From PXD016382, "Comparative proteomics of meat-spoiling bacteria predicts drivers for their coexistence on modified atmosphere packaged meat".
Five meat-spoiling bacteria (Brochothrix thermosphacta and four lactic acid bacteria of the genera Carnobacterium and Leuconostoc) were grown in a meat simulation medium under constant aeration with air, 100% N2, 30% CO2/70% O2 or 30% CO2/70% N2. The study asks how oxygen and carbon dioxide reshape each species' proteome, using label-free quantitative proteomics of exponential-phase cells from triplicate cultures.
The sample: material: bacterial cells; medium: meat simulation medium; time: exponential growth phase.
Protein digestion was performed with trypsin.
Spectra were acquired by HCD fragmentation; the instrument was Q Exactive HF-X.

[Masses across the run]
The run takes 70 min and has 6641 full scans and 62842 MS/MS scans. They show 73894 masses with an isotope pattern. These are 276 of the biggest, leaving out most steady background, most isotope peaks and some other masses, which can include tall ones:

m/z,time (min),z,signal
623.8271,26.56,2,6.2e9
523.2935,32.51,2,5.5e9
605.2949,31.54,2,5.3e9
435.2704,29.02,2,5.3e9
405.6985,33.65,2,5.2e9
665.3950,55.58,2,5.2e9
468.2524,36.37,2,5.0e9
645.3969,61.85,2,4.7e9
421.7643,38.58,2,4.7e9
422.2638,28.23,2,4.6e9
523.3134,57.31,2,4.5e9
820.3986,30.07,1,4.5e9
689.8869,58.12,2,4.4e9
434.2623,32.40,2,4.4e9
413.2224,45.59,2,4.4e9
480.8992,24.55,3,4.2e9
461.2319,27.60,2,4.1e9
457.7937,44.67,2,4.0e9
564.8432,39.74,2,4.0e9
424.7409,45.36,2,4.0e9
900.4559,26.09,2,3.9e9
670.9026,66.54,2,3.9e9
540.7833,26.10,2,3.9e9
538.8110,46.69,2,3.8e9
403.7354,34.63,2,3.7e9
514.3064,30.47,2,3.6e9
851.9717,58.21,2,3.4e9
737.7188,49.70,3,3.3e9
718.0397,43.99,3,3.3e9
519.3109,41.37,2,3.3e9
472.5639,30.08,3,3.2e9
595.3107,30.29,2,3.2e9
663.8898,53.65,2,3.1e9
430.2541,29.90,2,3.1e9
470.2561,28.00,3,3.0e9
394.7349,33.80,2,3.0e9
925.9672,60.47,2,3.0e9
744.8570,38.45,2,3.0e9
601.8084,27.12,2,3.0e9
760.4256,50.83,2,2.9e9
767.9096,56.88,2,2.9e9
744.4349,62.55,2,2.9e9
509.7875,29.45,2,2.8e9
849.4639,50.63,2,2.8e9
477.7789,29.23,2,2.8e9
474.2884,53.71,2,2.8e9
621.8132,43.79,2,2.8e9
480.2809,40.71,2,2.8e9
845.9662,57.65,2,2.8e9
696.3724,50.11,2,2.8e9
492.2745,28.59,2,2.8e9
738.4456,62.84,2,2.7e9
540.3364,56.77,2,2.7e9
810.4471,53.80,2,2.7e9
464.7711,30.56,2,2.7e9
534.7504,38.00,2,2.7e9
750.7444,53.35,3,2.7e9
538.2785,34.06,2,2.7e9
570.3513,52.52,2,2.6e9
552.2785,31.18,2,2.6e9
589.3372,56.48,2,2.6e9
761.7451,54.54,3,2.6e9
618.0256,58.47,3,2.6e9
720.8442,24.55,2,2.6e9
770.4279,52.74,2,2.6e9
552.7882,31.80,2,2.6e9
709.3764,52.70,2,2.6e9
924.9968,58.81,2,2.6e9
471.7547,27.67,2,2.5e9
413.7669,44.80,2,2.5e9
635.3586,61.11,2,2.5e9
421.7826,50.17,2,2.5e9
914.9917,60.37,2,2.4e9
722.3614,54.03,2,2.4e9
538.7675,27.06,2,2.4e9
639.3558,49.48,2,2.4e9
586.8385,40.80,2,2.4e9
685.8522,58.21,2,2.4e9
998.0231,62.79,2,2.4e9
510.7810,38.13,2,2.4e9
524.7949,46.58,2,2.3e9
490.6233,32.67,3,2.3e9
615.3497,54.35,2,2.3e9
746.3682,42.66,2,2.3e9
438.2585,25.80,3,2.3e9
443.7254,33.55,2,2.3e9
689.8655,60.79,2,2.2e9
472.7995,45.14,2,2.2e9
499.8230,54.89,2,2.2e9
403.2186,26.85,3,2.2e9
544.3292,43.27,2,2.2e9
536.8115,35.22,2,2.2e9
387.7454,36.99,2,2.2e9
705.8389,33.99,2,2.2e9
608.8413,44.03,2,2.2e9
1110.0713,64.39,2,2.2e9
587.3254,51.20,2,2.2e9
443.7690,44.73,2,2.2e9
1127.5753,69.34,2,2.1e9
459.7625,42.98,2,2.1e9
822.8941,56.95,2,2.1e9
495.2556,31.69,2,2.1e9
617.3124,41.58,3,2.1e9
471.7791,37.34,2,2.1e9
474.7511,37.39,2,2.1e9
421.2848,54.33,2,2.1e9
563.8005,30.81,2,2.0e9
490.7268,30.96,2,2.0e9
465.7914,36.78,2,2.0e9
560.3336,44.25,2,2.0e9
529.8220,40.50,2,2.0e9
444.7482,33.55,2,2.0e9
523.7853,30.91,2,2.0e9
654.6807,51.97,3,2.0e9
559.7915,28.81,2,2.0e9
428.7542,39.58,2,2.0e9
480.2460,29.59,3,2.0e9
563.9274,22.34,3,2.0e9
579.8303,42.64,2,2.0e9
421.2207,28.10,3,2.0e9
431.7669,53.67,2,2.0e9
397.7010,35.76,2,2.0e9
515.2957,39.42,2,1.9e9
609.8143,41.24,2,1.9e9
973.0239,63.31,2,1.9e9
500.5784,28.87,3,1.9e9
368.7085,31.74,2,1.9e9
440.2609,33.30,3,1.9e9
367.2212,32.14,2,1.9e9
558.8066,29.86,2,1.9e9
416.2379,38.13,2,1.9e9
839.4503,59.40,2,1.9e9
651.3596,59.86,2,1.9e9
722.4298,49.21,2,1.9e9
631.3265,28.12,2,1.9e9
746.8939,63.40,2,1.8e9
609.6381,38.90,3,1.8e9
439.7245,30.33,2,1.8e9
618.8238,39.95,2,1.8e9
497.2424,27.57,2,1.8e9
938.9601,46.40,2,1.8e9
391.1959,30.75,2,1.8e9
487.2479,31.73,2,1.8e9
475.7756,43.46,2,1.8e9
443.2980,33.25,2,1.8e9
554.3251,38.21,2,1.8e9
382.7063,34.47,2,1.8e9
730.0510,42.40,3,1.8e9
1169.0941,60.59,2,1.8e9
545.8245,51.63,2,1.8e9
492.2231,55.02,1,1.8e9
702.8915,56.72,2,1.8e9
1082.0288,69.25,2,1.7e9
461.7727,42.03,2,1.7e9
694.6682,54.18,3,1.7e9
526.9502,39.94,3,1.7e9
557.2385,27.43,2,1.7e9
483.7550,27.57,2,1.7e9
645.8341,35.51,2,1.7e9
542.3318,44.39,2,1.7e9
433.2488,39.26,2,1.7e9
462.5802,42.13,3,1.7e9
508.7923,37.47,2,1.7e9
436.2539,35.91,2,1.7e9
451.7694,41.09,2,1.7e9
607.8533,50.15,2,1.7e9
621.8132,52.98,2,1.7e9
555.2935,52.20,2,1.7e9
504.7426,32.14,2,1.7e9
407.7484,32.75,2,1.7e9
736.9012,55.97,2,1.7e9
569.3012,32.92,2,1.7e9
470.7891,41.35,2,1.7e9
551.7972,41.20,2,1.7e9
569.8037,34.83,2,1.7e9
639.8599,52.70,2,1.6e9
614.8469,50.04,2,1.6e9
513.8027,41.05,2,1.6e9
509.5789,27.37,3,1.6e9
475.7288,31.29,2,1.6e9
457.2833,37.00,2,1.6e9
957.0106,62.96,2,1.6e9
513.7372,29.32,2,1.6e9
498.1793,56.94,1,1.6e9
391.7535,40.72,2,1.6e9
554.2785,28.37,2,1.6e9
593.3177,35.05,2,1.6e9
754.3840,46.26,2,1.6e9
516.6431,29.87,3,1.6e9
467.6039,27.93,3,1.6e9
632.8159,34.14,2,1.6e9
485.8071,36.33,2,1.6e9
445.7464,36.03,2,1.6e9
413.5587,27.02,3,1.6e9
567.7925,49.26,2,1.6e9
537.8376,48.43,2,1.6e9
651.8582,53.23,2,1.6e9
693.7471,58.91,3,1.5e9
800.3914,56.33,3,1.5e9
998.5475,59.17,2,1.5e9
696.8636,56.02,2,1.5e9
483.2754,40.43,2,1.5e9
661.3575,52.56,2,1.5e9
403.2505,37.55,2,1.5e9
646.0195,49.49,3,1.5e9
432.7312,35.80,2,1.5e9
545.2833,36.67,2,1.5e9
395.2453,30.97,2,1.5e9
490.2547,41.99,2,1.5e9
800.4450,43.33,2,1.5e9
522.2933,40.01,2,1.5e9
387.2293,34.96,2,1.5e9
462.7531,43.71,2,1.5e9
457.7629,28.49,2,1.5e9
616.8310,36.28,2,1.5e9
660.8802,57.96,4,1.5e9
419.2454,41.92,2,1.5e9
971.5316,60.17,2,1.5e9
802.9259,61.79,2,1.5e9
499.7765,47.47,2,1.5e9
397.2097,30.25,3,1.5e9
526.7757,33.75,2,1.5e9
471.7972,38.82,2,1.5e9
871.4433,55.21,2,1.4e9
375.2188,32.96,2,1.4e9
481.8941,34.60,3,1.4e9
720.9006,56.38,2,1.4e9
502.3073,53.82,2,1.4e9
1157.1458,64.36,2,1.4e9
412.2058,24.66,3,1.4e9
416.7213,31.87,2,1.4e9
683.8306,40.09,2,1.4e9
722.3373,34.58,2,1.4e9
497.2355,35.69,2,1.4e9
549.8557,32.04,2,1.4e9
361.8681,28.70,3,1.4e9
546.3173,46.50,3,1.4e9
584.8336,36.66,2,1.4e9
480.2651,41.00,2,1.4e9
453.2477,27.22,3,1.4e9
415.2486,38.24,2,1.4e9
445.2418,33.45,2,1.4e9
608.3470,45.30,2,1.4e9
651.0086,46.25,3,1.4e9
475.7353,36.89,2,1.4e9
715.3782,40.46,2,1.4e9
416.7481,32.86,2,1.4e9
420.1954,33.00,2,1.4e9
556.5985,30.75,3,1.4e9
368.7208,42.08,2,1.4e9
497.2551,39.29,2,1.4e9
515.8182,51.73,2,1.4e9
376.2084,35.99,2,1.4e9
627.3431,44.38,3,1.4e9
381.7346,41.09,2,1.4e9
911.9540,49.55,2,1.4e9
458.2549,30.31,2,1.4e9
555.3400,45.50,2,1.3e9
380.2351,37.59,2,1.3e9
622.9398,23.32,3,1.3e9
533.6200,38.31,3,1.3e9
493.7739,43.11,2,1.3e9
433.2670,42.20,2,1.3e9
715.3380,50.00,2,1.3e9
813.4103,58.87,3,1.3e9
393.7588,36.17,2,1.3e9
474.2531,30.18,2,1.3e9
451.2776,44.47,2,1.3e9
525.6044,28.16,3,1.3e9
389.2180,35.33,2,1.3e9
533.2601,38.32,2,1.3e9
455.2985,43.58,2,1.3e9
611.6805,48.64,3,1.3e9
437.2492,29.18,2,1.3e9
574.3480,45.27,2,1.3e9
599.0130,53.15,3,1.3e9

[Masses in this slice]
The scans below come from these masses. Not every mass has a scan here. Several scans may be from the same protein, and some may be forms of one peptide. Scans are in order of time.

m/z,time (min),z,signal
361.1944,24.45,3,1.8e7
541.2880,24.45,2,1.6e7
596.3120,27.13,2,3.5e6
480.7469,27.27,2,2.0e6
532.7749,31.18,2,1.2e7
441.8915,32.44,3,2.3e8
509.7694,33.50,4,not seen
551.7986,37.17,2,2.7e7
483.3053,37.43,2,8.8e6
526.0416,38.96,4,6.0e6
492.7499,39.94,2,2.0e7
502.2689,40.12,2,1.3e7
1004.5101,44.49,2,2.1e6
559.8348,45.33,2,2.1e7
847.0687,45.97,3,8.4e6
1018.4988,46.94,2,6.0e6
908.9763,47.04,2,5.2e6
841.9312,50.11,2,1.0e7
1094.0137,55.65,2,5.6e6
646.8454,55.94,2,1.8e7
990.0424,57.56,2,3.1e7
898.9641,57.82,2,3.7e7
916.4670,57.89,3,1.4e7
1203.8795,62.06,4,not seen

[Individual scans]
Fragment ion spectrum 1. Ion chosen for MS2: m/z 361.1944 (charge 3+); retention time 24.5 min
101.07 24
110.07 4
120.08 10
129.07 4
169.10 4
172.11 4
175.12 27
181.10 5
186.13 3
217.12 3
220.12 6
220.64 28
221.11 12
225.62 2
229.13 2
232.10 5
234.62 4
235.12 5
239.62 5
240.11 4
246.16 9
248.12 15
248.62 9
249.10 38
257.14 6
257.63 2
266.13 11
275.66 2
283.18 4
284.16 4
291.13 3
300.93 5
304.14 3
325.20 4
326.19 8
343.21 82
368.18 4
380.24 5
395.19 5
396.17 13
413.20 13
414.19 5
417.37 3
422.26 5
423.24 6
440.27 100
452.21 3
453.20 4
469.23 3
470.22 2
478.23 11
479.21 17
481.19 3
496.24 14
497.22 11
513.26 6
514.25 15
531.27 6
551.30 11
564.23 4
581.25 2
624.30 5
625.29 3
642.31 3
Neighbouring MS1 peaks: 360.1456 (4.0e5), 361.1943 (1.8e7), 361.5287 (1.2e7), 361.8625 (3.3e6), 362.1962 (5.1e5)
Fragment matches:
| m/z | ion |
|---|---|
| 101.07 | a1 |
| 110.07 | imm H |
| 120.08 | imm F |
| 169.10 | internal PA |
| 172.11 | y3^2 |
| 175.12 | y1 |
| 220.64 | y4^2 |
| 229.13 | y2-17 |
| 246.16 | y2 |
| 248.12 | b2-18 |
| 248.62 | b4-18^2 |
| 249.10 | b2-17 |
| 257.63 | b4^2 |
| 266.13 | b2 |
| 325.20 | y3-18 |
| 326.19 | y3-17 |
| 343.21 | y3 |
| 395.19 | b3-18 |
| 396.17 | b3-17 |
| 413.20 | b3 |
| 422.26 | y4-18 |
| 423.24 | y4-17 |
| 440.27 | y4 |
| 496.24 | b4-18 |
| 497.22 | b4-17 |
| 514.25 | b4 |
| 551.30 | y5-17 |
| 624.30 | b5-18 |
| 642.31 | b5 |
Match: QHFTQPPAR
Match confidence: 99%

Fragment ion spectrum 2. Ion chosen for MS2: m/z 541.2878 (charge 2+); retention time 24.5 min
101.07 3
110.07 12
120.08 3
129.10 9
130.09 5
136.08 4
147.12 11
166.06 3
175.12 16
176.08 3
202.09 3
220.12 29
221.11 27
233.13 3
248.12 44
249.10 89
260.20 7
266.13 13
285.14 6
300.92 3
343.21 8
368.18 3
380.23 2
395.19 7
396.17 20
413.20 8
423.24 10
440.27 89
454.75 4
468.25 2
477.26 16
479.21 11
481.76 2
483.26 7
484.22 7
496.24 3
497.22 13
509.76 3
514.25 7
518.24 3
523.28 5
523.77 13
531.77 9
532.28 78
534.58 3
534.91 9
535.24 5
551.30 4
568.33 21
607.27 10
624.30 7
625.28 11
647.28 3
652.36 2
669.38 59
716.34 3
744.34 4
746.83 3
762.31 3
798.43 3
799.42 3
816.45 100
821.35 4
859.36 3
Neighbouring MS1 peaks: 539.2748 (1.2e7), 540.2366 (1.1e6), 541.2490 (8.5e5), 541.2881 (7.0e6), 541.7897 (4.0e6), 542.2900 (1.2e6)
Same neutral mass as scan 1, at another charge and at about the same time. Shared peaks include that scan's b2, b3, b4, y1, y3 and y4.
Fragment matches:
| m/z | ion |
|---|---|
| 101.07 | a1 |
| 110.07 | imm H |
| 120.08 | imm F |
| 175.12 | y1 |
| 248.12 | b2-18 |
| 249.10 | b2-17 |
| 266.13 | b2 |
| 285.14 | internal HF |
| 343.21 | y3 |
| 395.19 | b3-18 |
| 396.17 | b3-17 |
| 413.20 | b3 |
| 423.24 | y4-17 |
| 440.27 | y4 |
| 468.25 | y8-18^2 |
| 477.26 | y8^2 |
| 496.24 | b4-18 |
| 497.22 | b4-17 |
| 514.25 | b4 |
| 532.28 | precursor-18^2 |
| 551.30 | y5-17 |
| 568.33 | y5 |
| 624.30 | b5-18 |
| 625.28 | b5-17 |
| 669.38 | y6 |
| 798.43 | y7-18 |
| 799.42 | y7-17 |
| 816.45 | y7 |
Match: QHFTQPPAR
Match confidence: 99%
Probably mixed in: QSERPYPDENNDR (3+), giving y4 518.24, y5 647.28, y6 762.31, y7 859.36

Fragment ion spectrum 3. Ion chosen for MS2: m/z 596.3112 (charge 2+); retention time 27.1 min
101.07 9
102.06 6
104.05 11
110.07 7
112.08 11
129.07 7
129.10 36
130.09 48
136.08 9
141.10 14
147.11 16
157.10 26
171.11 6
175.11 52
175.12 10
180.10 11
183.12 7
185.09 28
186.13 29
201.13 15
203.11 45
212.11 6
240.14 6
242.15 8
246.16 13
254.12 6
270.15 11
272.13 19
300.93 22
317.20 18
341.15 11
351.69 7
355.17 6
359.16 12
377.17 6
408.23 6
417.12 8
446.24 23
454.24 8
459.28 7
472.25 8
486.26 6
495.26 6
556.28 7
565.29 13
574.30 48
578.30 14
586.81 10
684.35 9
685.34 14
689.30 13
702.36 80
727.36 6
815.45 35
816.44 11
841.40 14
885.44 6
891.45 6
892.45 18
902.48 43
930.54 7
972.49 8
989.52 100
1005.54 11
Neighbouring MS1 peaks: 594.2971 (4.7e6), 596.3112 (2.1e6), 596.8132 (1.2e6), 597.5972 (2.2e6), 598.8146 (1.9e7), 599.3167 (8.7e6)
Fragment matches:
| m/z | ion |
|---|---|
| 101.07 | imm Q |
| 102.06 | imm E |
| 175.11 | a2 |
| 175.12 | y1 |
| 183.12 | internal SL-18 |
| 185.09 | b2-18 |
| 201.13 | internal SL |
| 203.11 | b2 |
| 242.15 | internal LQ |
| 246.16 | y2 |
| 272.13 | b3-18 |
| 317.20 | y3 |
| 351.69 | y6^2 |
| 359.16 | b4-18 |
| 377.17 | b4 |
| 408.23 | y7^2 |
| 446.24 | y4 |
| 472.25 | b5-18 |
| 486.26 | y9-18^2 |
| 495.26 | y9^2 |
| 574.30 | y5 |
| 684.35 | y6-18 |
| 685.34 | y6-17 |
| 702.36 | y6 |
| 815.45 | y7 |
| 902.48 | y8 |
| 972.49 | y9-17 |
| 989.52 | y9 |
Match: TTSSLQQEAAR
Match confidence: 99%

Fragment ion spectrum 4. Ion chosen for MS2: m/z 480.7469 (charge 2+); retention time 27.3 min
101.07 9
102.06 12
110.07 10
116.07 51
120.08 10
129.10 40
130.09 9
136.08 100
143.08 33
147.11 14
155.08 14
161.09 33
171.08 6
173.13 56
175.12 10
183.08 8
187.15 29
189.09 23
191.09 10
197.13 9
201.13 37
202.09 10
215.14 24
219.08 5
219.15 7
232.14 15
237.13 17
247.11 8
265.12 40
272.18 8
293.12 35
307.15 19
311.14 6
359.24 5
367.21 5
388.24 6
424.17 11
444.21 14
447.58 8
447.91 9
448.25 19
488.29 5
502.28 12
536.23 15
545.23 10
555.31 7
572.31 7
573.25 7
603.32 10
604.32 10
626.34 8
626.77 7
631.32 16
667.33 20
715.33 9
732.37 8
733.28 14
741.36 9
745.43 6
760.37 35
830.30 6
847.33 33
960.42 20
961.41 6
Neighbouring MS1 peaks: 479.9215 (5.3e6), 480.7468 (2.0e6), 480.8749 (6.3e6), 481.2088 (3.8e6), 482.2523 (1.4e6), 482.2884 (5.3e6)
Fragment matches:
| m/z | ion |
|---|---|
| 102.06 | imm E |
| 173.13 | a2 |
| 175.12 | y1 |
| 201.13 | b2 |
| 232.14 | y2 |
| 388.24 | y4 |
| 502.28 | y5 |
| 631.32 | y6 |
| 760.37 | y7 |
Match: SLEENGVGR
Match confidence: 99%

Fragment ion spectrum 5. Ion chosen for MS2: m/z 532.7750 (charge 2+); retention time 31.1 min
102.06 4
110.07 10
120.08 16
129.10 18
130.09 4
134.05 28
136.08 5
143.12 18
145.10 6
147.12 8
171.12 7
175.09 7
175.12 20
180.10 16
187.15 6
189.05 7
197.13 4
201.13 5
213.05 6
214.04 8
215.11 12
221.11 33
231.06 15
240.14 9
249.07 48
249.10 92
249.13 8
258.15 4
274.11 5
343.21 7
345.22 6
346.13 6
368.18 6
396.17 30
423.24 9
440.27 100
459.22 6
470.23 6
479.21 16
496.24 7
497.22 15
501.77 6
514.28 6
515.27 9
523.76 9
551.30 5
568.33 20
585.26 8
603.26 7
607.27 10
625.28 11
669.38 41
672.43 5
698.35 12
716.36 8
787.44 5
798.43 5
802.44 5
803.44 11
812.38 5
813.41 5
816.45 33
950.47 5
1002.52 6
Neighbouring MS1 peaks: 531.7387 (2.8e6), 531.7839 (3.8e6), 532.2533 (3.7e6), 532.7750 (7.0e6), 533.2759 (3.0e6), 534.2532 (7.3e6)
Compared with scan 2, this peptide measures about 17.03 Da lighter. Shared peaks include that scan's y1, y3, y4, y5, y6 and y7. Moved by the same mass: scan 2's b2 to 249.10, b3 to 396.17, b4 to 497.22.
Fragment matches:
| m/z | ion |
|---|---|
| 110.07 | imm H |
| 120.08 | imm F |
| 175.12 | y1 |
| 221.11 | a2 |
| 249.10 | b2 |
| 249.13 | internal FT |
| 343.21 | y3 |
| 368.18 | a3 |
| 396.17 | b3 |
| 423.24 | y4-17 |
| 440.27 | y4 |
| 479.21 | b4-18 |
| 497.22 | b4 |
| 523.76 | precursor-18^2 |
| 551.30 | y5-17 |
| 568.33 | y5 |
| 607.27 | b5-18 |
| 625.28 | b5 |
| 669.38 | y6 |
| 798.43 | y7-18 |
| 816.45 | y7 |
Match: (pyro)-QHFTQPPAR
Match confidence: 99%

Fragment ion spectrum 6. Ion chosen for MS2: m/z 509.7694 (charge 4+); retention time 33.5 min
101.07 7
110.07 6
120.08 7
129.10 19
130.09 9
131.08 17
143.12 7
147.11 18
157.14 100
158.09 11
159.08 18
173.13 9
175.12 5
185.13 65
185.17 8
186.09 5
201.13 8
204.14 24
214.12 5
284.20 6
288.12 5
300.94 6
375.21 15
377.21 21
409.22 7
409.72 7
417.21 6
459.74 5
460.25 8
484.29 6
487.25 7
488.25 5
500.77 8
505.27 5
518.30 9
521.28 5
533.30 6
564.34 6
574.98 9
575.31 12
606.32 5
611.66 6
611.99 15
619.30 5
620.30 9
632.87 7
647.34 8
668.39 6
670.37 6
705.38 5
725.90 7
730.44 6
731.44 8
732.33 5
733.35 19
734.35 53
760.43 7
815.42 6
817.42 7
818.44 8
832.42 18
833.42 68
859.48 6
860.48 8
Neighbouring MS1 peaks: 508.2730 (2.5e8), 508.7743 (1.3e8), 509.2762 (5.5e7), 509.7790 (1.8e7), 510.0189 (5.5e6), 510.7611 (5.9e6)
Fragment matches:
| m/z | ion |
|---|---|
| 101.07 | imm Q |
| 110.07 | imm H |
| 158.09 | a2 |
| 175.12 | y1 |
| 186.09 | b2 |
| 505.27 | precursor-18^4 |
| 564.34 | y10^2 |
| 574.98 | y16^3 |
| 575.31 | y16^3 isotope |
| 632.87 | y11^2 |
| 668.39 | y12^2 |
| 725.90 | y13^2 |
Match: NAQGSQDAHEAIRPSSVLR
Match confidence: 90%
Probably mixed in: SAEFVHSLK (2+), giving y1 147.11, b2 159.08, b3 288.12, y4 484.29, y6 730.44, y7 859.48

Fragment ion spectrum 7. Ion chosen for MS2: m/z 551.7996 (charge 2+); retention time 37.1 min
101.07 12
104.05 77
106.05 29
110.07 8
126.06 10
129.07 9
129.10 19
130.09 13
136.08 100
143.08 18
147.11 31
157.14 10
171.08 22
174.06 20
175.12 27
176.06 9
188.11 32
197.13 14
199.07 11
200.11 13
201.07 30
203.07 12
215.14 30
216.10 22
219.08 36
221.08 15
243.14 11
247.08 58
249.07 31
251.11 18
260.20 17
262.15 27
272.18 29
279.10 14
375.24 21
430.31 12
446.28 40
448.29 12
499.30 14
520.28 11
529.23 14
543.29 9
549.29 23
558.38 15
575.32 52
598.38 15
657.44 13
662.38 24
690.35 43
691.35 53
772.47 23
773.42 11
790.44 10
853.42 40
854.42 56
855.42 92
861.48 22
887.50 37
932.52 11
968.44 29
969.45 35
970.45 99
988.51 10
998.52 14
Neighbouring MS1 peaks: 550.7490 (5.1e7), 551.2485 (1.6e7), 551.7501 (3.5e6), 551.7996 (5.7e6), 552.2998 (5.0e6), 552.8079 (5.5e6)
Fragment matches:
| m/z | ion |
|---|---|
| 101.07 | imm Q |
| 129.10 | y1-18 |
| 130.09 | y1-17 |
| 147.11 | y1 |
| 188.11 | a2 |
| 199.07 | b2-17 |
| 216.10 | b2 |
| 260.20 | y2 |
| 430.31 | y4 |
| 543.29 | precursor-17^2 |
| 657.44 | y6 |
| 772.47 | y7 |
| 887.50 | y8 |
Match: NTDDVQAVIK
Match confidence: 90%
Probably mixed in: MDYDEAISR (2+), giving y1 175.12, b2 247.08, y2 262.15, y3 375.24, y4 446.28, y5 575.32, y6 690.35, y7 853.42, y8 968.44

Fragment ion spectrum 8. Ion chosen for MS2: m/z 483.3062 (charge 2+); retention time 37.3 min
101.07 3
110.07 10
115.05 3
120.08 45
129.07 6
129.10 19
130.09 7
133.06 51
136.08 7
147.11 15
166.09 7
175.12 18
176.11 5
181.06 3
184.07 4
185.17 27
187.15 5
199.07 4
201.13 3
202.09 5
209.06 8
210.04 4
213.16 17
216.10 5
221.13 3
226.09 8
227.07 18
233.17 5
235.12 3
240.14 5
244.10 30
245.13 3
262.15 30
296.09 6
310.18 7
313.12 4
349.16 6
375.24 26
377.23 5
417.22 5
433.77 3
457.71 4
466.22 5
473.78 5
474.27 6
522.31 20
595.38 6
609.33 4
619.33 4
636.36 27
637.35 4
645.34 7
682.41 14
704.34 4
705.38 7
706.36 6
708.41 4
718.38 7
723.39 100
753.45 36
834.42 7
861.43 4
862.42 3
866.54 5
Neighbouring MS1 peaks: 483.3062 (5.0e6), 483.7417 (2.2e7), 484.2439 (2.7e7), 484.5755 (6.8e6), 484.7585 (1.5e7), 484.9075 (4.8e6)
Fragment matches:
| m/z | ion |
|---|---|
| 110.07 | imm H |
| 175.12 | y1 |
| 185.17 | a2 |
| 213.16 | b2 |
| 377.23 | y7^2 |
| 433.77 | y8^2 |
| 595.38 | y5 |
| 682.41 | y6 |
| 753.45 | y7 |
| 866.54 | y8 |
Match: VLASLGHIR
Match confidence: 99%
Probably mixed in: DQSNFLSR (2+), giving b2 244.10, y2 262.15, y3 375.24, y4 522.31, y5 636.36, y6 723.39

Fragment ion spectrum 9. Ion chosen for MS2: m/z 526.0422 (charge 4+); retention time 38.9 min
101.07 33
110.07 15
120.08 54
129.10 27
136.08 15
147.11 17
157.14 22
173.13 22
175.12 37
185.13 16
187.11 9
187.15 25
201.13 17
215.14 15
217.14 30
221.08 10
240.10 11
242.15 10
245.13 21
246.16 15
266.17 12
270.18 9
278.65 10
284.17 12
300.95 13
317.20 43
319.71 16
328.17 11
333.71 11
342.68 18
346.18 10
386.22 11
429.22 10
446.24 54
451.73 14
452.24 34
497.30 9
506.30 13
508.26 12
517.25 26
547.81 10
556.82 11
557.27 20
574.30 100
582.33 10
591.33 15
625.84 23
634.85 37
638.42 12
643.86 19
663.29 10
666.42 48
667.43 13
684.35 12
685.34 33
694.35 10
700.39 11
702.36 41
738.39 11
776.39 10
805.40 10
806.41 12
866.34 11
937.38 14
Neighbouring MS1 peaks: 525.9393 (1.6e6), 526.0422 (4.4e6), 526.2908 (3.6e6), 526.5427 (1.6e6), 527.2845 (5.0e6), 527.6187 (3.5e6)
Against scan 3, this peptide measures about 909.53 Da heavier. Recurring here: that scan's y1, y2, y3, y4, y5 and y6.
Fragment matches:
| m/z | ion |
|---|---|
| 101.07 | imm Q |
| 120.08 | imm F |
| 173.13 | internal SL-28 |
| 175.12 | y1 |
| 201.13 | internal SL |
| 217.14 | internal PF-28 |
| 242.15 | internal LQ |
| 245.13 | internal PF |
| 246.16 | y2 |
| 278.65 | y5-18^2 |
| 284.17 | b5^2 |
| 317.20 | y3 |
| 328.17 | internal PFT-18 |
| 333.71 | b6^2 |
| 342.68 | y6-18^2 |
| 346.18 | internal PFT |
| 429.22 | y4-17 |
| 446.24 | y4 |
| 497.30 | b9-18^2 |
| 506.30 | b9^2 |
| 547.81 | b10-18^2 |
| 556.82 | b10^2 |
| 574.30 | y5 |
| 591.33 | b11-18^2 |
| 634.85 | b12-18^2 |
| 638.42 | a6 |
| 643.86 | b12^2 |
| 666.42 | b6 |
| 684.35 | y6-18 |
| 685.34 | y6-17 |
| 700.39 | b13^2 |
| 702.36 | y6 |
Match: KRNPAVPFTTSSLQQEAAR
Match confidence: 99%

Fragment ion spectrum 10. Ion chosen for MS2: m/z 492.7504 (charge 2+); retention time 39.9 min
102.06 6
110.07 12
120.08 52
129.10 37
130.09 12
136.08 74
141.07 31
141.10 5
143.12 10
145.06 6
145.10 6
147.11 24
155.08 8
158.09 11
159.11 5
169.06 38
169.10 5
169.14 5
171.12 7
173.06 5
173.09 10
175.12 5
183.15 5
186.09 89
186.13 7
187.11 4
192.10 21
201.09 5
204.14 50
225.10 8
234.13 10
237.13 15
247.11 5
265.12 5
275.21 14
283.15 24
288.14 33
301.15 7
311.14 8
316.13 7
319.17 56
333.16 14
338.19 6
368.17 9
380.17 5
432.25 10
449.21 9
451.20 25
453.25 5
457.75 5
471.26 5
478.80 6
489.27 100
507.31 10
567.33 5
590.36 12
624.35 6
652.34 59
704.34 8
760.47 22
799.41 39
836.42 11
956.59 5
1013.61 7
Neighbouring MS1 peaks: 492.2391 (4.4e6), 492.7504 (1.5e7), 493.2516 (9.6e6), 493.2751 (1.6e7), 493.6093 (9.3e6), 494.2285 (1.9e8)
Fragment matches:
| m/z | ion |
|---|---|
| 120.08 | imm F |
| 129.10 | y1-18 |
| 130.09 | y1-17 |
| 136.08 | imm Y |
| 143.12 | internal GI-28 |
| 145.06 | internal DG-28 |
| 147.11 | y1 |
| 158.09 | a2 |
| 169.06 | b2-17 |
| 171.12 | internal GI |
| 173.06 | internal DG |
| 186.09 | b2 |
| 186.13 | y2-18 |
| 187.11 | y2-17 |
| 204.14 | y2 |
| 283.15 | internal FY-28 |
| 301.15 | y3-18 |
| 311.14 | internal FY |
| 316.13 | b3-17 |
| 319.17 | y3 |
| 333.16 | b3 |
| 368.17 | internal FYG |
| 432.25 | y4 |
| 449.21 | internal YGID |
| 471.26 | y5-18 |
| 489.27 | y5 |
| 652.34 | y6 |
| 799.41 | y7 |
Match: ANFYGIDGK
Match confidence: 99%
Probably mixed in: YTAEGPVGLVTDKK (3+), giving b2 265.12, y2 275.21, y5 590.36, y7 760.47, y9 956.59, y10 1013.61

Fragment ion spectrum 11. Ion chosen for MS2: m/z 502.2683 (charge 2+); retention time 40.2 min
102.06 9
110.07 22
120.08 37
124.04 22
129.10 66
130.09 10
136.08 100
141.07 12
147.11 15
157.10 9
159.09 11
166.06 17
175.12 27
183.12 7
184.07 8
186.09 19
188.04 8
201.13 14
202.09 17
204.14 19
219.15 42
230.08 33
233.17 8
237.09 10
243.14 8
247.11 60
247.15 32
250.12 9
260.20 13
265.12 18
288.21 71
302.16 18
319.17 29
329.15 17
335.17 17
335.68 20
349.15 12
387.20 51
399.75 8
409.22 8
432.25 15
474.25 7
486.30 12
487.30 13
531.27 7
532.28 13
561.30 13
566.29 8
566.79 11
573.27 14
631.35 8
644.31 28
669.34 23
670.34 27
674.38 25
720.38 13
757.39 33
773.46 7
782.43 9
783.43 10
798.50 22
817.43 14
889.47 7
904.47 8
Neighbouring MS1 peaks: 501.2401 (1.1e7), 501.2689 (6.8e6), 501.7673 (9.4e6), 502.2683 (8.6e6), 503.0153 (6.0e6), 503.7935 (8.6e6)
Fragment matches:
| m/z | ion |
|---|---|
| 120.08 | imm F |
| 175.12 | y1 |
| 219.15 | a2 |
| 247.15 | b2 |
| 387.20 | y3 |
| 573.27 | y5 |
| 644.31 | y6 |
| 757.39 | y7 |
| 904.47 | y8 |
Match: VFLAADPDR
Match confidence: 90%

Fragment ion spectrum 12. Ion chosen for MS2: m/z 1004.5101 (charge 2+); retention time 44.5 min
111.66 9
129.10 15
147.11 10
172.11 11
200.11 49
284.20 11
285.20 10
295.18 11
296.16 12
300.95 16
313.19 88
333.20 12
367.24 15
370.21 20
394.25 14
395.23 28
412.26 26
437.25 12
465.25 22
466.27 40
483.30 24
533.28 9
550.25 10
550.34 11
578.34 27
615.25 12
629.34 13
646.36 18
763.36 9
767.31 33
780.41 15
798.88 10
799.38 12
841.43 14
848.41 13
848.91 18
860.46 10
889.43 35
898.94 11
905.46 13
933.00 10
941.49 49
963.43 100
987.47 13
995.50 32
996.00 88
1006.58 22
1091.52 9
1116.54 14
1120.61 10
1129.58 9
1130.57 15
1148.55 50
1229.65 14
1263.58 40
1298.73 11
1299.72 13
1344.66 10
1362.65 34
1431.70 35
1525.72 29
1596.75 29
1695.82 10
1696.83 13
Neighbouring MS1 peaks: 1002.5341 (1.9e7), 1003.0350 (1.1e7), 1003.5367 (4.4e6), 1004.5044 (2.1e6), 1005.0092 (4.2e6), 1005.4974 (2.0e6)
Fragment matches:
| m/z | ion |
|---|---|
| 129.10 | y1-18 |
| 147.11 | y1 |
| 172.11 | a2 |
| 200.11 | b2 |
| 284.20 | internal AIV |
| 285.20 | a3 |
| 295.18 | b3-18 |
| 296.16 | b3-17 |
| 313.19 | b3 |
| 333.20 | y2 |
| 394.25 | b4-18 |
| 395.23 | b4-17 |
| 412.26 | b4 |
| 466.27 | b5-17 |
| 483.30 | b5 |
| 550.25 | y4 |
| 629.34 | b6-17 |
| 646.36 | b6 |
| 763.36 | y13^2 |
| 767.31 | y6 |
| 798.88 | y14^2 |
| 799.38 | y14^2 isotope |
| 848.41 | y15^2 |
| 848.91 | y15^2 isotope |
| 860.46 | b8 |
| 963.43 | y8 |
| 995.50 | precursor-18^2 |
| 996.00 | precursor-17^2 |
| 1091.52 | y9 |
| 1148.55 | y10 |
| 1263.58 | y11 |
| 1298.73 | b13 |
| 1299.72 | b13 isotope |
| 1362.65 | y12 |
| 1525.72 | y13 |
| 1596.75 | y14 |
| 1695.82 | y15 |
| 1696.83 | y15 isotope |
Match: QAIVAYVDGKPVGC(cam)GC(cam)WK
Match confidence: 99%

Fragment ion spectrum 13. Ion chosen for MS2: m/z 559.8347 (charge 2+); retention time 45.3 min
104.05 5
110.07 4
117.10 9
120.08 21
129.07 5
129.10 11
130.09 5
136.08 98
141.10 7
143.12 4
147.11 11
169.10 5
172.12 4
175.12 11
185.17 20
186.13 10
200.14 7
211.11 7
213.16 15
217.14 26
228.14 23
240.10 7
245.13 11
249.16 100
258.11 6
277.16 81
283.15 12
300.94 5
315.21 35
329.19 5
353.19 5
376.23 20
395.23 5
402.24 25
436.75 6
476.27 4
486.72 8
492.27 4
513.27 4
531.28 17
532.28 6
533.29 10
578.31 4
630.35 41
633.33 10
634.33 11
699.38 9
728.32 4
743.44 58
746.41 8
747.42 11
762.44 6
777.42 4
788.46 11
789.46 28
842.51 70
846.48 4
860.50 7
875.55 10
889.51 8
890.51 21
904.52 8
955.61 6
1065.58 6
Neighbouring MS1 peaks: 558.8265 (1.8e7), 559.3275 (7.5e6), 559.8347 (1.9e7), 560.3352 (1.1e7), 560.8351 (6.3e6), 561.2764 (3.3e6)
Fragment matches:
| m/z | ion |
|---|---|
| 129.10 | y1-18 |
| 130.09 | y1-17 |
| 136.08 | imm Y |
| 141.10 | internal PA-28 |
| 147.11 | y1 |
| 169.10 | internal PA |
| 185.17 | internal LV-28 |
| 200.14 | y2-18 |
| 213.16 | internal LV |
| 249.16 | a2 |
| 277.16 | b2 |
| 315.21 | y3 |
| 376.23 | b3 |
| 402.24 | y4 |
| 513.27 | y5-18 |
| 531.28 | y5 |
| 630.35 | y6 |
| 743.44 | y7 |
| 842.51 | y8 |
Match: YLVIVESPAK
Match confidence: 99%

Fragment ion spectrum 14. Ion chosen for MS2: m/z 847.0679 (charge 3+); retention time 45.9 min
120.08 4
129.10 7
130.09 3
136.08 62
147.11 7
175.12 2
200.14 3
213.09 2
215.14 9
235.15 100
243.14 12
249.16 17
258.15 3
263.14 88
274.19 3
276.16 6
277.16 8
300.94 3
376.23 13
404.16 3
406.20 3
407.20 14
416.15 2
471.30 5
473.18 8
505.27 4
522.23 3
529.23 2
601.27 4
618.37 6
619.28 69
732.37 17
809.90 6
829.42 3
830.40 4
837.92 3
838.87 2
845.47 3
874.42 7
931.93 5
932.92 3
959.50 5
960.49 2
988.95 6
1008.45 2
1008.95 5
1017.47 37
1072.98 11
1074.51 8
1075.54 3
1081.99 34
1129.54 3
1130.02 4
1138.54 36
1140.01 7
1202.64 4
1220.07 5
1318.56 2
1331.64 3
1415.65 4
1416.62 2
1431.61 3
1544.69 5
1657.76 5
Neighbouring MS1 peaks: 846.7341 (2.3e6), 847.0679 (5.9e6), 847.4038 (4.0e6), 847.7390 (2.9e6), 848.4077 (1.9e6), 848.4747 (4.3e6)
Fragment matches:
| m/z | ion |
|---|---|
| 129.10 | y1-18 |
| 130.09 | y1-17 |
| 136.08 | imm Y |
| 147.11 | y1 |
| 213.09 | internal PD |
| 215.14 | internal IE-28 |
| 235.15 | a2 |
| 243.14 | internal IE |
| 249.16 | internal YI-28 |
| 258.15 | y2-18 |
| 263.14 | b2 |
| 276.16 | y2 |
| 277.16 | internal YI |
| 376.23 | b3 |
| 406.20 | internal YIE |
| 407.20 | y3 |
| 416.15 | internal EGND |
| 473.18 | internal PDME |
| 505.27 | b4 |
| 522.23 | y4 |
| 601.27 | y5-18 |
| 619.28 | y5 |
| 732.37 | y6 |
| 809.90 | y14^2 |
| 838.87 | b15-17^2 |
| 874.42 | y15^2 |
| 931.93 | y16^2 |
| 959.50 | y8 |
| 988.95 | y17^2 |
| 1008.45 | y18-18^2 |
| 1008.95 | y18-17^2 |
| 1017.47 | y18^2 |
| 1072.98 | y19-18^2 |
| 1081.99 | y19^2 |
| 1129.54 | y20-18^2 |
| 1130.02 | y20-17^2 |
| 1138.54 | y20^2 |
| 1202.64 | y10 |
| 1220.07 | y21^2 |
| 1318.56 | b12-18 |
Match: VYIEGNDEGTEEKDNILPDMEK with an M+1 precursor
Match confidence: 99%

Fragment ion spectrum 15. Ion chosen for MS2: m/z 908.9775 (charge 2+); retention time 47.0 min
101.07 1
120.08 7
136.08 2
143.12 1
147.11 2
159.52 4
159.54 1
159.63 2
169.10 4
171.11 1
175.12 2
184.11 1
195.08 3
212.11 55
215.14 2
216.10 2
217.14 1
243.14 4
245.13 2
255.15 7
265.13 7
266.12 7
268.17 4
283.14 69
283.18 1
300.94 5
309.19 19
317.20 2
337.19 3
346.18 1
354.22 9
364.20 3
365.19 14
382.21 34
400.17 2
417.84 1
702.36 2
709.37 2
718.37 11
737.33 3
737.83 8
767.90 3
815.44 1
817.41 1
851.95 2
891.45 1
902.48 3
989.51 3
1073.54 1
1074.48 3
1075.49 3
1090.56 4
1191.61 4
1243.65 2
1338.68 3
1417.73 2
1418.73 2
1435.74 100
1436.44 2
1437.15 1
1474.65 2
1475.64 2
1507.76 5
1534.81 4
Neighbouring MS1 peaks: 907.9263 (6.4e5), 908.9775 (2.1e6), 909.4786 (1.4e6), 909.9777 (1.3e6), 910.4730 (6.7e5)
Compared with scan 9, this peptide measures about 284.20 Da lighter. Recurring here: scan 9's y1, y3 and y6. Moved by the same mass: that scan's b6 to 382.21 (b4 here).
Fragment matches:
| m/z | ion |
|---|---|
| 101.07 | imm Q |
| 120.08 | imm F |
| 143.12 | internal AV-28 |
| 169.10 | internal PA |
| 171.11 | internal AV |
| 175.12 | y1 |
| 184.11 | a2 |
| 195.08 | b2-17 |
| 212.11 | b2 |
| 217.14 | internal PF-28 |
| 245.13 | internal PF |
| 255.15 | a3 |
| 265.13 | b3-18 |
| 266.12 | b3-17 |
| 268.17 | internal PAV |
| 283.14 | b3 |
| 317.20 | y3 |
| 346.18 | internal PFT |
| 354.22 | a4 |
| 364.20 | b4-18 |
| 365.19 | b4-17 |
| 382.21 | b4 |
| 702.36 | y6 |
| 709.37 | b7-18 |
| 718.37 | y13^2 |
| 767.90 | y14^2 |
| 851.95 | y16^2 |
| 902.48 | y8 |
| 989.51 | y9 |
| 1073.54 | y10-17 |
| 1090.56 | y10 |
| 1191.61 | y11 |
| 1243.65 | b12 |
| 1338.68 | y12 |
| 1417.73 | y13-18 |
| 1418.73 | y13-18 isotope |
| 1435.74 | y13 |
| 1534.81 | y14 |
Match: NPAVPFTTSSLQQEAAR
Match confidence: 99%

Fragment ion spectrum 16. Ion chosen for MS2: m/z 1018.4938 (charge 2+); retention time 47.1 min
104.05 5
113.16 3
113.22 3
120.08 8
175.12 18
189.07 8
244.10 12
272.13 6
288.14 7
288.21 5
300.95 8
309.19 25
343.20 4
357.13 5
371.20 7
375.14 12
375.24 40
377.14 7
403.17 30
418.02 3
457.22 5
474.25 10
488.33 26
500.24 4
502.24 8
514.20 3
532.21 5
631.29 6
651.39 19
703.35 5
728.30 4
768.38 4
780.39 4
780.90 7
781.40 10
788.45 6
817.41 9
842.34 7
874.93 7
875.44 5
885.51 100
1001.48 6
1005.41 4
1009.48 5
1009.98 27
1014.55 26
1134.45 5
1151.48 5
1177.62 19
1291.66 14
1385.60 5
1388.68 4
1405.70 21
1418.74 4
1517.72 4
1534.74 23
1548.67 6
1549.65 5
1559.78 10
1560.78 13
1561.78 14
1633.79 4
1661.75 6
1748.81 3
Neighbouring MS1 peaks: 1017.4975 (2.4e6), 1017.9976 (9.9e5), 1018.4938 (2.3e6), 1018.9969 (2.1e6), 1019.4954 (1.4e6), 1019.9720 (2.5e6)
Fragment matches:
| m/z | ion |
|---|---|
| 104.05 | imm M |
| 175.12 | y1 |
| 189.07 | b2 |
| 244.10 | internal EN |
| 272.13 | internal GVD |
| 288.14 | b3 |
| 288.21 | y2 |
| 371.20 | internal GVDV |
| 375.24 | y3 |
| 403.17 | b4 |
| 488.33 | y4 |
| 502.24 | b5 |
| 631.29 | b6 |
| 651.39 | y5 |
| 703.35 | y11^2 |
| 728.30 | b7-17 |
| 788.45 | y6 |
| 817.41 | y13^2 |
| 842.34 | b8-17 |
| 874.93 | y14^2 |
| 885.51 | y7 |
| 1005.41 | b9-17 |
| 1009.98 | precursor-17^2 |
| 1014.55 | y8 |
| 1134.45 | b10-17 |
| 1151.48 | b10 |
| 1177.62 | y9 |
| 1291.66 | y10 |
| 1385.60 | b12 |
| 1388.68 | y11-17 |
| 1405.70 | y11 |
| 1517.72 | y12-17 |
| 1534.74 | y12 |
| 1548.67 | b13 |
| 1661.75 | b14 |
Match: MGVDVENNYEPHYISIR
Match confidence: 99%

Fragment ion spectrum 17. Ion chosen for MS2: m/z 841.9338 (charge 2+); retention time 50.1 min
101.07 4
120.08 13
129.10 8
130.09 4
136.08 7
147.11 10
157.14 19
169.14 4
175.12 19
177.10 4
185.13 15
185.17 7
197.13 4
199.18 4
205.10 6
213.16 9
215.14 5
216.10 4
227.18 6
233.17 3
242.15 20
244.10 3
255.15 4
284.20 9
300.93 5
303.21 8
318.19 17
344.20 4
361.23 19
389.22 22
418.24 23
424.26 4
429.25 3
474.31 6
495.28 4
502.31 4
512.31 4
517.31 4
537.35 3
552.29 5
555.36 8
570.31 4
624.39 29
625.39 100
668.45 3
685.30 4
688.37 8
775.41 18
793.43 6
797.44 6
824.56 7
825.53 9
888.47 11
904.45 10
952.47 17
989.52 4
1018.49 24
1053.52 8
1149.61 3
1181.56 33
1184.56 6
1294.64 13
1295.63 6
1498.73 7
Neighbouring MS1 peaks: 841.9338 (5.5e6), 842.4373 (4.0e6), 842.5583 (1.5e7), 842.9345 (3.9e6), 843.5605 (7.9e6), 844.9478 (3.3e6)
Fragment matches:
| m/z | ion |
|---|---|
| 101.07 | imm Q |
| 120.08 | imm F |
| 175.12 | y1 |
| 185.17 | a2 |
| 213.16 | b2 |
| 284.20 | b3 |
| 685.30 | y5 |
| 888.47 | y8-64 |
| 952.47 | y8 |
| 989.52 | y9-64 |
| 1053.52 | y9 |
| 1184.56 | y10 |
Match: LVASQMTPAVFDTM(ox)R
Match confidence: 90%

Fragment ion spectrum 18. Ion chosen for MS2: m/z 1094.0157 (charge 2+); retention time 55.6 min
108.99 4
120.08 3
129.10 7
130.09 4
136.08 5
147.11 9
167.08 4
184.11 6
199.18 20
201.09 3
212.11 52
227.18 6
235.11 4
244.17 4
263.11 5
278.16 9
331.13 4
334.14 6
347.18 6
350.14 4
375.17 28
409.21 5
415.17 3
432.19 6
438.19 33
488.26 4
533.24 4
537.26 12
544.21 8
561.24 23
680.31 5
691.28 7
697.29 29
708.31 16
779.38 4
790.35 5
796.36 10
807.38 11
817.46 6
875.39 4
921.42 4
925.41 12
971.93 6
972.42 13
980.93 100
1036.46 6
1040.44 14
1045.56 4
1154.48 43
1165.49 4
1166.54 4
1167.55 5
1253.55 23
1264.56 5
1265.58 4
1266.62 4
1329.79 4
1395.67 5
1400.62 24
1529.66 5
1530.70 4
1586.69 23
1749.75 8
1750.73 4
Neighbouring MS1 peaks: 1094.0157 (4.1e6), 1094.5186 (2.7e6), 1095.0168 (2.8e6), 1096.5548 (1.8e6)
Fragment matches:
| m/z | ion |
|---|---|
| 120.08 | imm F |
| 129.10 | y1-18 |
| 130.09 | y1-17 |
| 136.08 | imm Y |
| 147.11 | y1 |
| 184.11 | internal PN-28 |
| 199.18 | a2 |
| 212.11 | internal PN |
| 227.18 | b2 |
| 278.16 | y2 |
| 334.14 | internal GEF |
| 350.14 | internal YGE |
| 375.17 | internal PNY |
| 432.19 | internal PNYG |
| 438.19 | y3 |
| 488.26 | internal IPNY |
| 537.26 | y4 |
| 561.24 | internal PNYGE |
| 697.29 | y5 |
| 708.31 | internal PNYGEF |
| 796.36 | y6 |
| 925.41 | y7 |
| 971.93 | y16-18^2 |
| 972.42 | y16-17^2 |
| 980.93 | y16^2 |
| 1040.44 | y8 |
| 1154.48 | y9 |
| 1253.55 | y10 |
| 1400.62 | y11 |
| 1529.66 | y12 |
| 1586.69 | y13 |
| 1749.75 | y14 |
Match: LIPNYGEFVNDEVC(cam)VC(cam)MK
Match confidence: 99%

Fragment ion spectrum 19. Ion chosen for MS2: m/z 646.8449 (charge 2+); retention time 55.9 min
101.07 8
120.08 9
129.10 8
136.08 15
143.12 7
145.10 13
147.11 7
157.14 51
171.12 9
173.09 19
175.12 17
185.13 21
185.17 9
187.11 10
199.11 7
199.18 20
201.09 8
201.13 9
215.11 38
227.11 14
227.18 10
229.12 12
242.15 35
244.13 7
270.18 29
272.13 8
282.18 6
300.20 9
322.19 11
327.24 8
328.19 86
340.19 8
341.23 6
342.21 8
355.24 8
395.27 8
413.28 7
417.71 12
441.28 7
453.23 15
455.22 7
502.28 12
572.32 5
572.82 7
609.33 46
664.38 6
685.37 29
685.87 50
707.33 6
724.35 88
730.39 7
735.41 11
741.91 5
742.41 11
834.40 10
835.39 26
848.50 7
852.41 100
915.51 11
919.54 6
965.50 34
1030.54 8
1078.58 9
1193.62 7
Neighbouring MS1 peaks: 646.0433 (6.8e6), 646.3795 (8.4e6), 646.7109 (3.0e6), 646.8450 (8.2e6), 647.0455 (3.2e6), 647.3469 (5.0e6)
Fragment matches:
| m/z | ion |
|---|---|
| 101.07 | imm Q |
| 120.08 | imm F |
| 175.12 | y1 |
| 187.11 | a2 |
| 199.18 | internal LL-28 |
| 201.13 | internal DL-28 |
| 215.11 | b2 |
| 227.18 | internal LL |
| 229.12 | internal DL |
| 242.15 | internal LQ |
| 272.13 | internal N(deam)GV |
| 300.20 | a3 |
| 322.19 | y2 |
| 328.19 | b3 |
| 342.21 | internal DLL |
| 355.24 | internal LLQ |
| 413.28 | a4 |
| 441.28 | b4 |
| 453.23 | y3 |
| 609.33 | y5 |
| 707.33 | y6-17 |
| 724.35 | y6 |
| 835.39 | y7-17 |
| 852.41 | y7 |
| 965.50 | y8 |
| 1078.58 | y9 |
| 1193.62 | y10 |
Match: VDLLQN(deam)GVMFR
Match confidence: 99%

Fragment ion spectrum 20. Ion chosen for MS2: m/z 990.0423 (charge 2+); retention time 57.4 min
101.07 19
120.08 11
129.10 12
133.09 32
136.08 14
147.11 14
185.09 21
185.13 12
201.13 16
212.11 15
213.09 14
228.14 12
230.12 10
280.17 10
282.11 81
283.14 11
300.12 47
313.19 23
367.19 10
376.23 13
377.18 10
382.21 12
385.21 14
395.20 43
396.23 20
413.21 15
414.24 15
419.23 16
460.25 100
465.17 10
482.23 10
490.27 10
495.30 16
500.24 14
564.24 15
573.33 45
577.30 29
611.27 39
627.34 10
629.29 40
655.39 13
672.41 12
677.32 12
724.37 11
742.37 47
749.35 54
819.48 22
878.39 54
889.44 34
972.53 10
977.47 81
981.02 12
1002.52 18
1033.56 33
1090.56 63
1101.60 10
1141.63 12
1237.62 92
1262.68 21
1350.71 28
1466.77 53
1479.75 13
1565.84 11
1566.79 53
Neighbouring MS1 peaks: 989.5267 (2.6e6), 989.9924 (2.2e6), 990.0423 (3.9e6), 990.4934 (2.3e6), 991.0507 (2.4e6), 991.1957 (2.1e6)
Fragment matches: none made
Match: unassigned

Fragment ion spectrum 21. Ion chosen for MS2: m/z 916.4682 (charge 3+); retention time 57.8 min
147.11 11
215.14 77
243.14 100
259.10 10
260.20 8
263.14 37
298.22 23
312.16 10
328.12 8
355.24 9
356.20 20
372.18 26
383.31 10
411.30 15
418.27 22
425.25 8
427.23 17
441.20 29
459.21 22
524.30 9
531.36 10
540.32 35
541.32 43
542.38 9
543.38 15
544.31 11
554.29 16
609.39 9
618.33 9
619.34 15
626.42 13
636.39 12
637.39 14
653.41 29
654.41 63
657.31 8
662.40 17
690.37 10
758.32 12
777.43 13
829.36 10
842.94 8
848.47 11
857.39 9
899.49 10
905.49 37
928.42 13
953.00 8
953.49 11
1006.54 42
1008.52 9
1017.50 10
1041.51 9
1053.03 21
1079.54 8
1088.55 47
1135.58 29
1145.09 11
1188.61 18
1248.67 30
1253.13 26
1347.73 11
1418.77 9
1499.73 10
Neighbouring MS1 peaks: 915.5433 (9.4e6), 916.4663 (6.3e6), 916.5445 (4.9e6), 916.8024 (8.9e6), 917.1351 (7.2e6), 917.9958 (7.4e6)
Fragment matches:
| m/z | ion |
|---|---|
| 147.11 | y1 |
| 215.14 | a2 |
| 243.14 | b2 |
| 259.10 | internal EE |
| 260.20 | y2 |
| 372.18 | b3 |
| 418.27 | y4 |
| 441.20 | b4-18 |
| 459.21 | b4 |
| 531.36 | y5 |
| 554.29 | b5-18 |
| 662.40 | y6 |
| 777.43 | y7 |
| 842.94 | y16^2 |
| 848.47 | y8 |
| 905.49 | y9 |
| 1006.54 | y10 |
| 1017.50 | y19^2 |
| 1053.03 | y20^2 |
| 1079.54 | y21-18^2 |
| 1088.55 | y21^2 |
| 1135.58 | y11 |
| 1145.09 | y22^2 |
| 1188.61 | y23^2 |
| 1248.67 | y12 |
| 1253.13 | y24^2 |
| 1347.73 | y13 |
| 1418.77 | y14 |
| 1499.73 | b14 |
Match: LEESIAAEGYHEAVLETGADMLGTIK
Match confidence: 99%

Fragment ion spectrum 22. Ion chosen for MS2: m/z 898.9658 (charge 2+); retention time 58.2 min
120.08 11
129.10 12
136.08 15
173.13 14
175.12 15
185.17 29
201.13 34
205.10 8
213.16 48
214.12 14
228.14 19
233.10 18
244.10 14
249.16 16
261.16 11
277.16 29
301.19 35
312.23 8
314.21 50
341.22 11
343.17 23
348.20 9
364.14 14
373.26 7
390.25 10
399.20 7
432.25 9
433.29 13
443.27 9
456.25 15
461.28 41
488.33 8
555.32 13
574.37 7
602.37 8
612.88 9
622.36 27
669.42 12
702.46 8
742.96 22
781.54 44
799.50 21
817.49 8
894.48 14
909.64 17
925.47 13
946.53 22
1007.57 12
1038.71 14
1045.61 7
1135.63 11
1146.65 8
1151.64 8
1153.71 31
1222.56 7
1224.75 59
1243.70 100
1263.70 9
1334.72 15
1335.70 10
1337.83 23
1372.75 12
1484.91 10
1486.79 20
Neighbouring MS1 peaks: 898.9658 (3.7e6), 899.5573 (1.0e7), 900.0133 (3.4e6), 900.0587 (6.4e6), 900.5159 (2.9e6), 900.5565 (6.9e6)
Fragment matches:
| m/z | ion |
|---|---|
| 136.08 | imm Y |
| 175.12 | y1 |
| 205.10 | a2 |
| 233.10 | b2 |
| 364.14 | b3 |
| 602.37 | y6 |
| 894.48 | y8 |
| 1007.57 | y9 |
| 1135.63 | y10 |
| 1263.70 | y11 |
| 1334.72 | y12 |
Match: TMMVAQQLYEGISLGR
Match confidence: 90%
Probably mixed in: VLVNEPTVEDTISILR (2+), giving b2 213.16, b3 312.23, y4 488.33, b5 555.32, y6 702.46, y7 817.49, y8 946.53, y10 1146.65, y11 1243.70, y12 1372.75, y13 1486.79

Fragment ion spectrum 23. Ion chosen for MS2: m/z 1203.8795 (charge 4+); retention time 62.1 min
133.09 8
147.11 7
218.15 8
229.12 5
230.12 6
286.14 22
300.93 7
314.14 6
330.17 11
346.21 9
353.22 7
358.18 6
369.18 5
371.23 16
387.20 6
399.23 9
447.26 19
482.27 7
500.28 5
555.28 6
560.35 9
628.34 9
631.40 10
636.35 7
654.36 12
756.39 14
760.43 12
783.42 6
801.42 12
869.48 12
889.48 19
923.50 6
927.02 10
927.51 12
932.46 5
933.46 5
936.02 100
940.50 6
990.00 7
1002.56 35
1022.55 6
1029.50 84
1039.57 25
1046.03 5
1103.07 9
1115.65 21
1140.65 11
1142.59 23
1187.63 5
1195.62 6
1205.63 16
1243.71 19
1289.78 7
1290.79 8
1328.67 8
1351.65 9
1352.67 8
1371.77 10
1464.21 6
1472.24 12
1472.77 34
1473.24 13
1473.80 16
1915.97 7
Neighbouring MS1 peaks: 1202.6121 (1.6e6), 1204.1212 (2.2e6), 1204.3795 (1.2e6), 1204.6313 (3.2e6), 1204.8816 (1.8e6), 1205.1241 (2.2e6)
Fragment matches: none made
Match: unassigned

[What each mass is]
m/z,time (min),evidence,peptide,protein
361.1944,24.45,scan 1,QHFTQPPAR,topA
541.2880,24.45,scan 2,QHFTQPPAR,topA
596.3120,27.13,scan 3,TTSSLQQEAAR,topA
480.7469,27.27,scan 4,SLEENGVGR,topA
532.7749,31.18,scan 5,(pyro)-QHFTQPPAR,topA
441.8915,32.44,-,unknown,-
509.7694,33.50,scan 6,NAQGSQDAHEAIRPSSVLR,topA
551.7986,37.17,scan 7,NTDDVQAVIK,topA
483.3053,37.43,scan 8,VLASLGHIR,topA
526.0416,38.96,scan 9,KRNPAVPFTTSSLQQEAAR,topA
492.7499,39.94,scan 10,ANFYGIDGK,topA
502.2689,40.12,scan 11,VFLAADPDR,topA
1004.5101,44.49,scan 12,QAIVAYVDGKPVGC(cam)GC(cam)WK,GNAT family N-acetyltransferase (A0AAW9K302)
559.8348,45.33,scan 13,YLVIVESPAK,topA
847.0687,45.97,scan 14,VYIEGNDEGTEEKDNILPDMEK with an M+1 precursor,topA
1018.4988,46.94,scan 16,MGVDVENNYEPHYISIR,topA
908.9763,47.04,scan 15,NPAVPFTTSSLQQEAAR,topA
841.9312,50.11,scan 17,LVASQMTPAVFDTM(ox)R,topA
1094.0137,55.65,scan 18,LIPNYGEFVNDEVC(cam)VC(cam)MK,GNAT family N-acetyltransferase (A0AAW9K302)
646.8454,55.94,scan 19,VDLLQN(deam)GVMFR,topA
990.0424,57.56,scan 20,unknown,-
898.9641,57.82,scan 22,TMMVAQQLYEGISLGR,topA
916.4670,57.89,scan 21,LEESIAAEGYHEAVLETGADMLGTIK,GNAT family N-acetyltransferase (A0AAW9K302)
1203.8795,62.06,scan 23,unknown,-

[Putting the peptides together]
- Scans 1, 2, 3, 4, 5, 6, 7, 8, 9, 10, 11, 13, 14, 15, 16, 17, 19 and 22: 16 peptides of DNA topoisomerase 1 (topA, A0AAW9K402). These scans cover residues 5-14, 28-36, 43-59, 78-86, 207-215, 221-230, 248-266, 275-290, 337-355, 379-404, 418-439, 452-460 and 469-477 of its 692 residues.
- Scans 12, 18 and 21: 3 peptides of GNAT family N-acetyltransferase (RAK27_09285, A0AAW9K302). These scans cover residues 48-65, 98-123 and 132-149 of its 154 residues.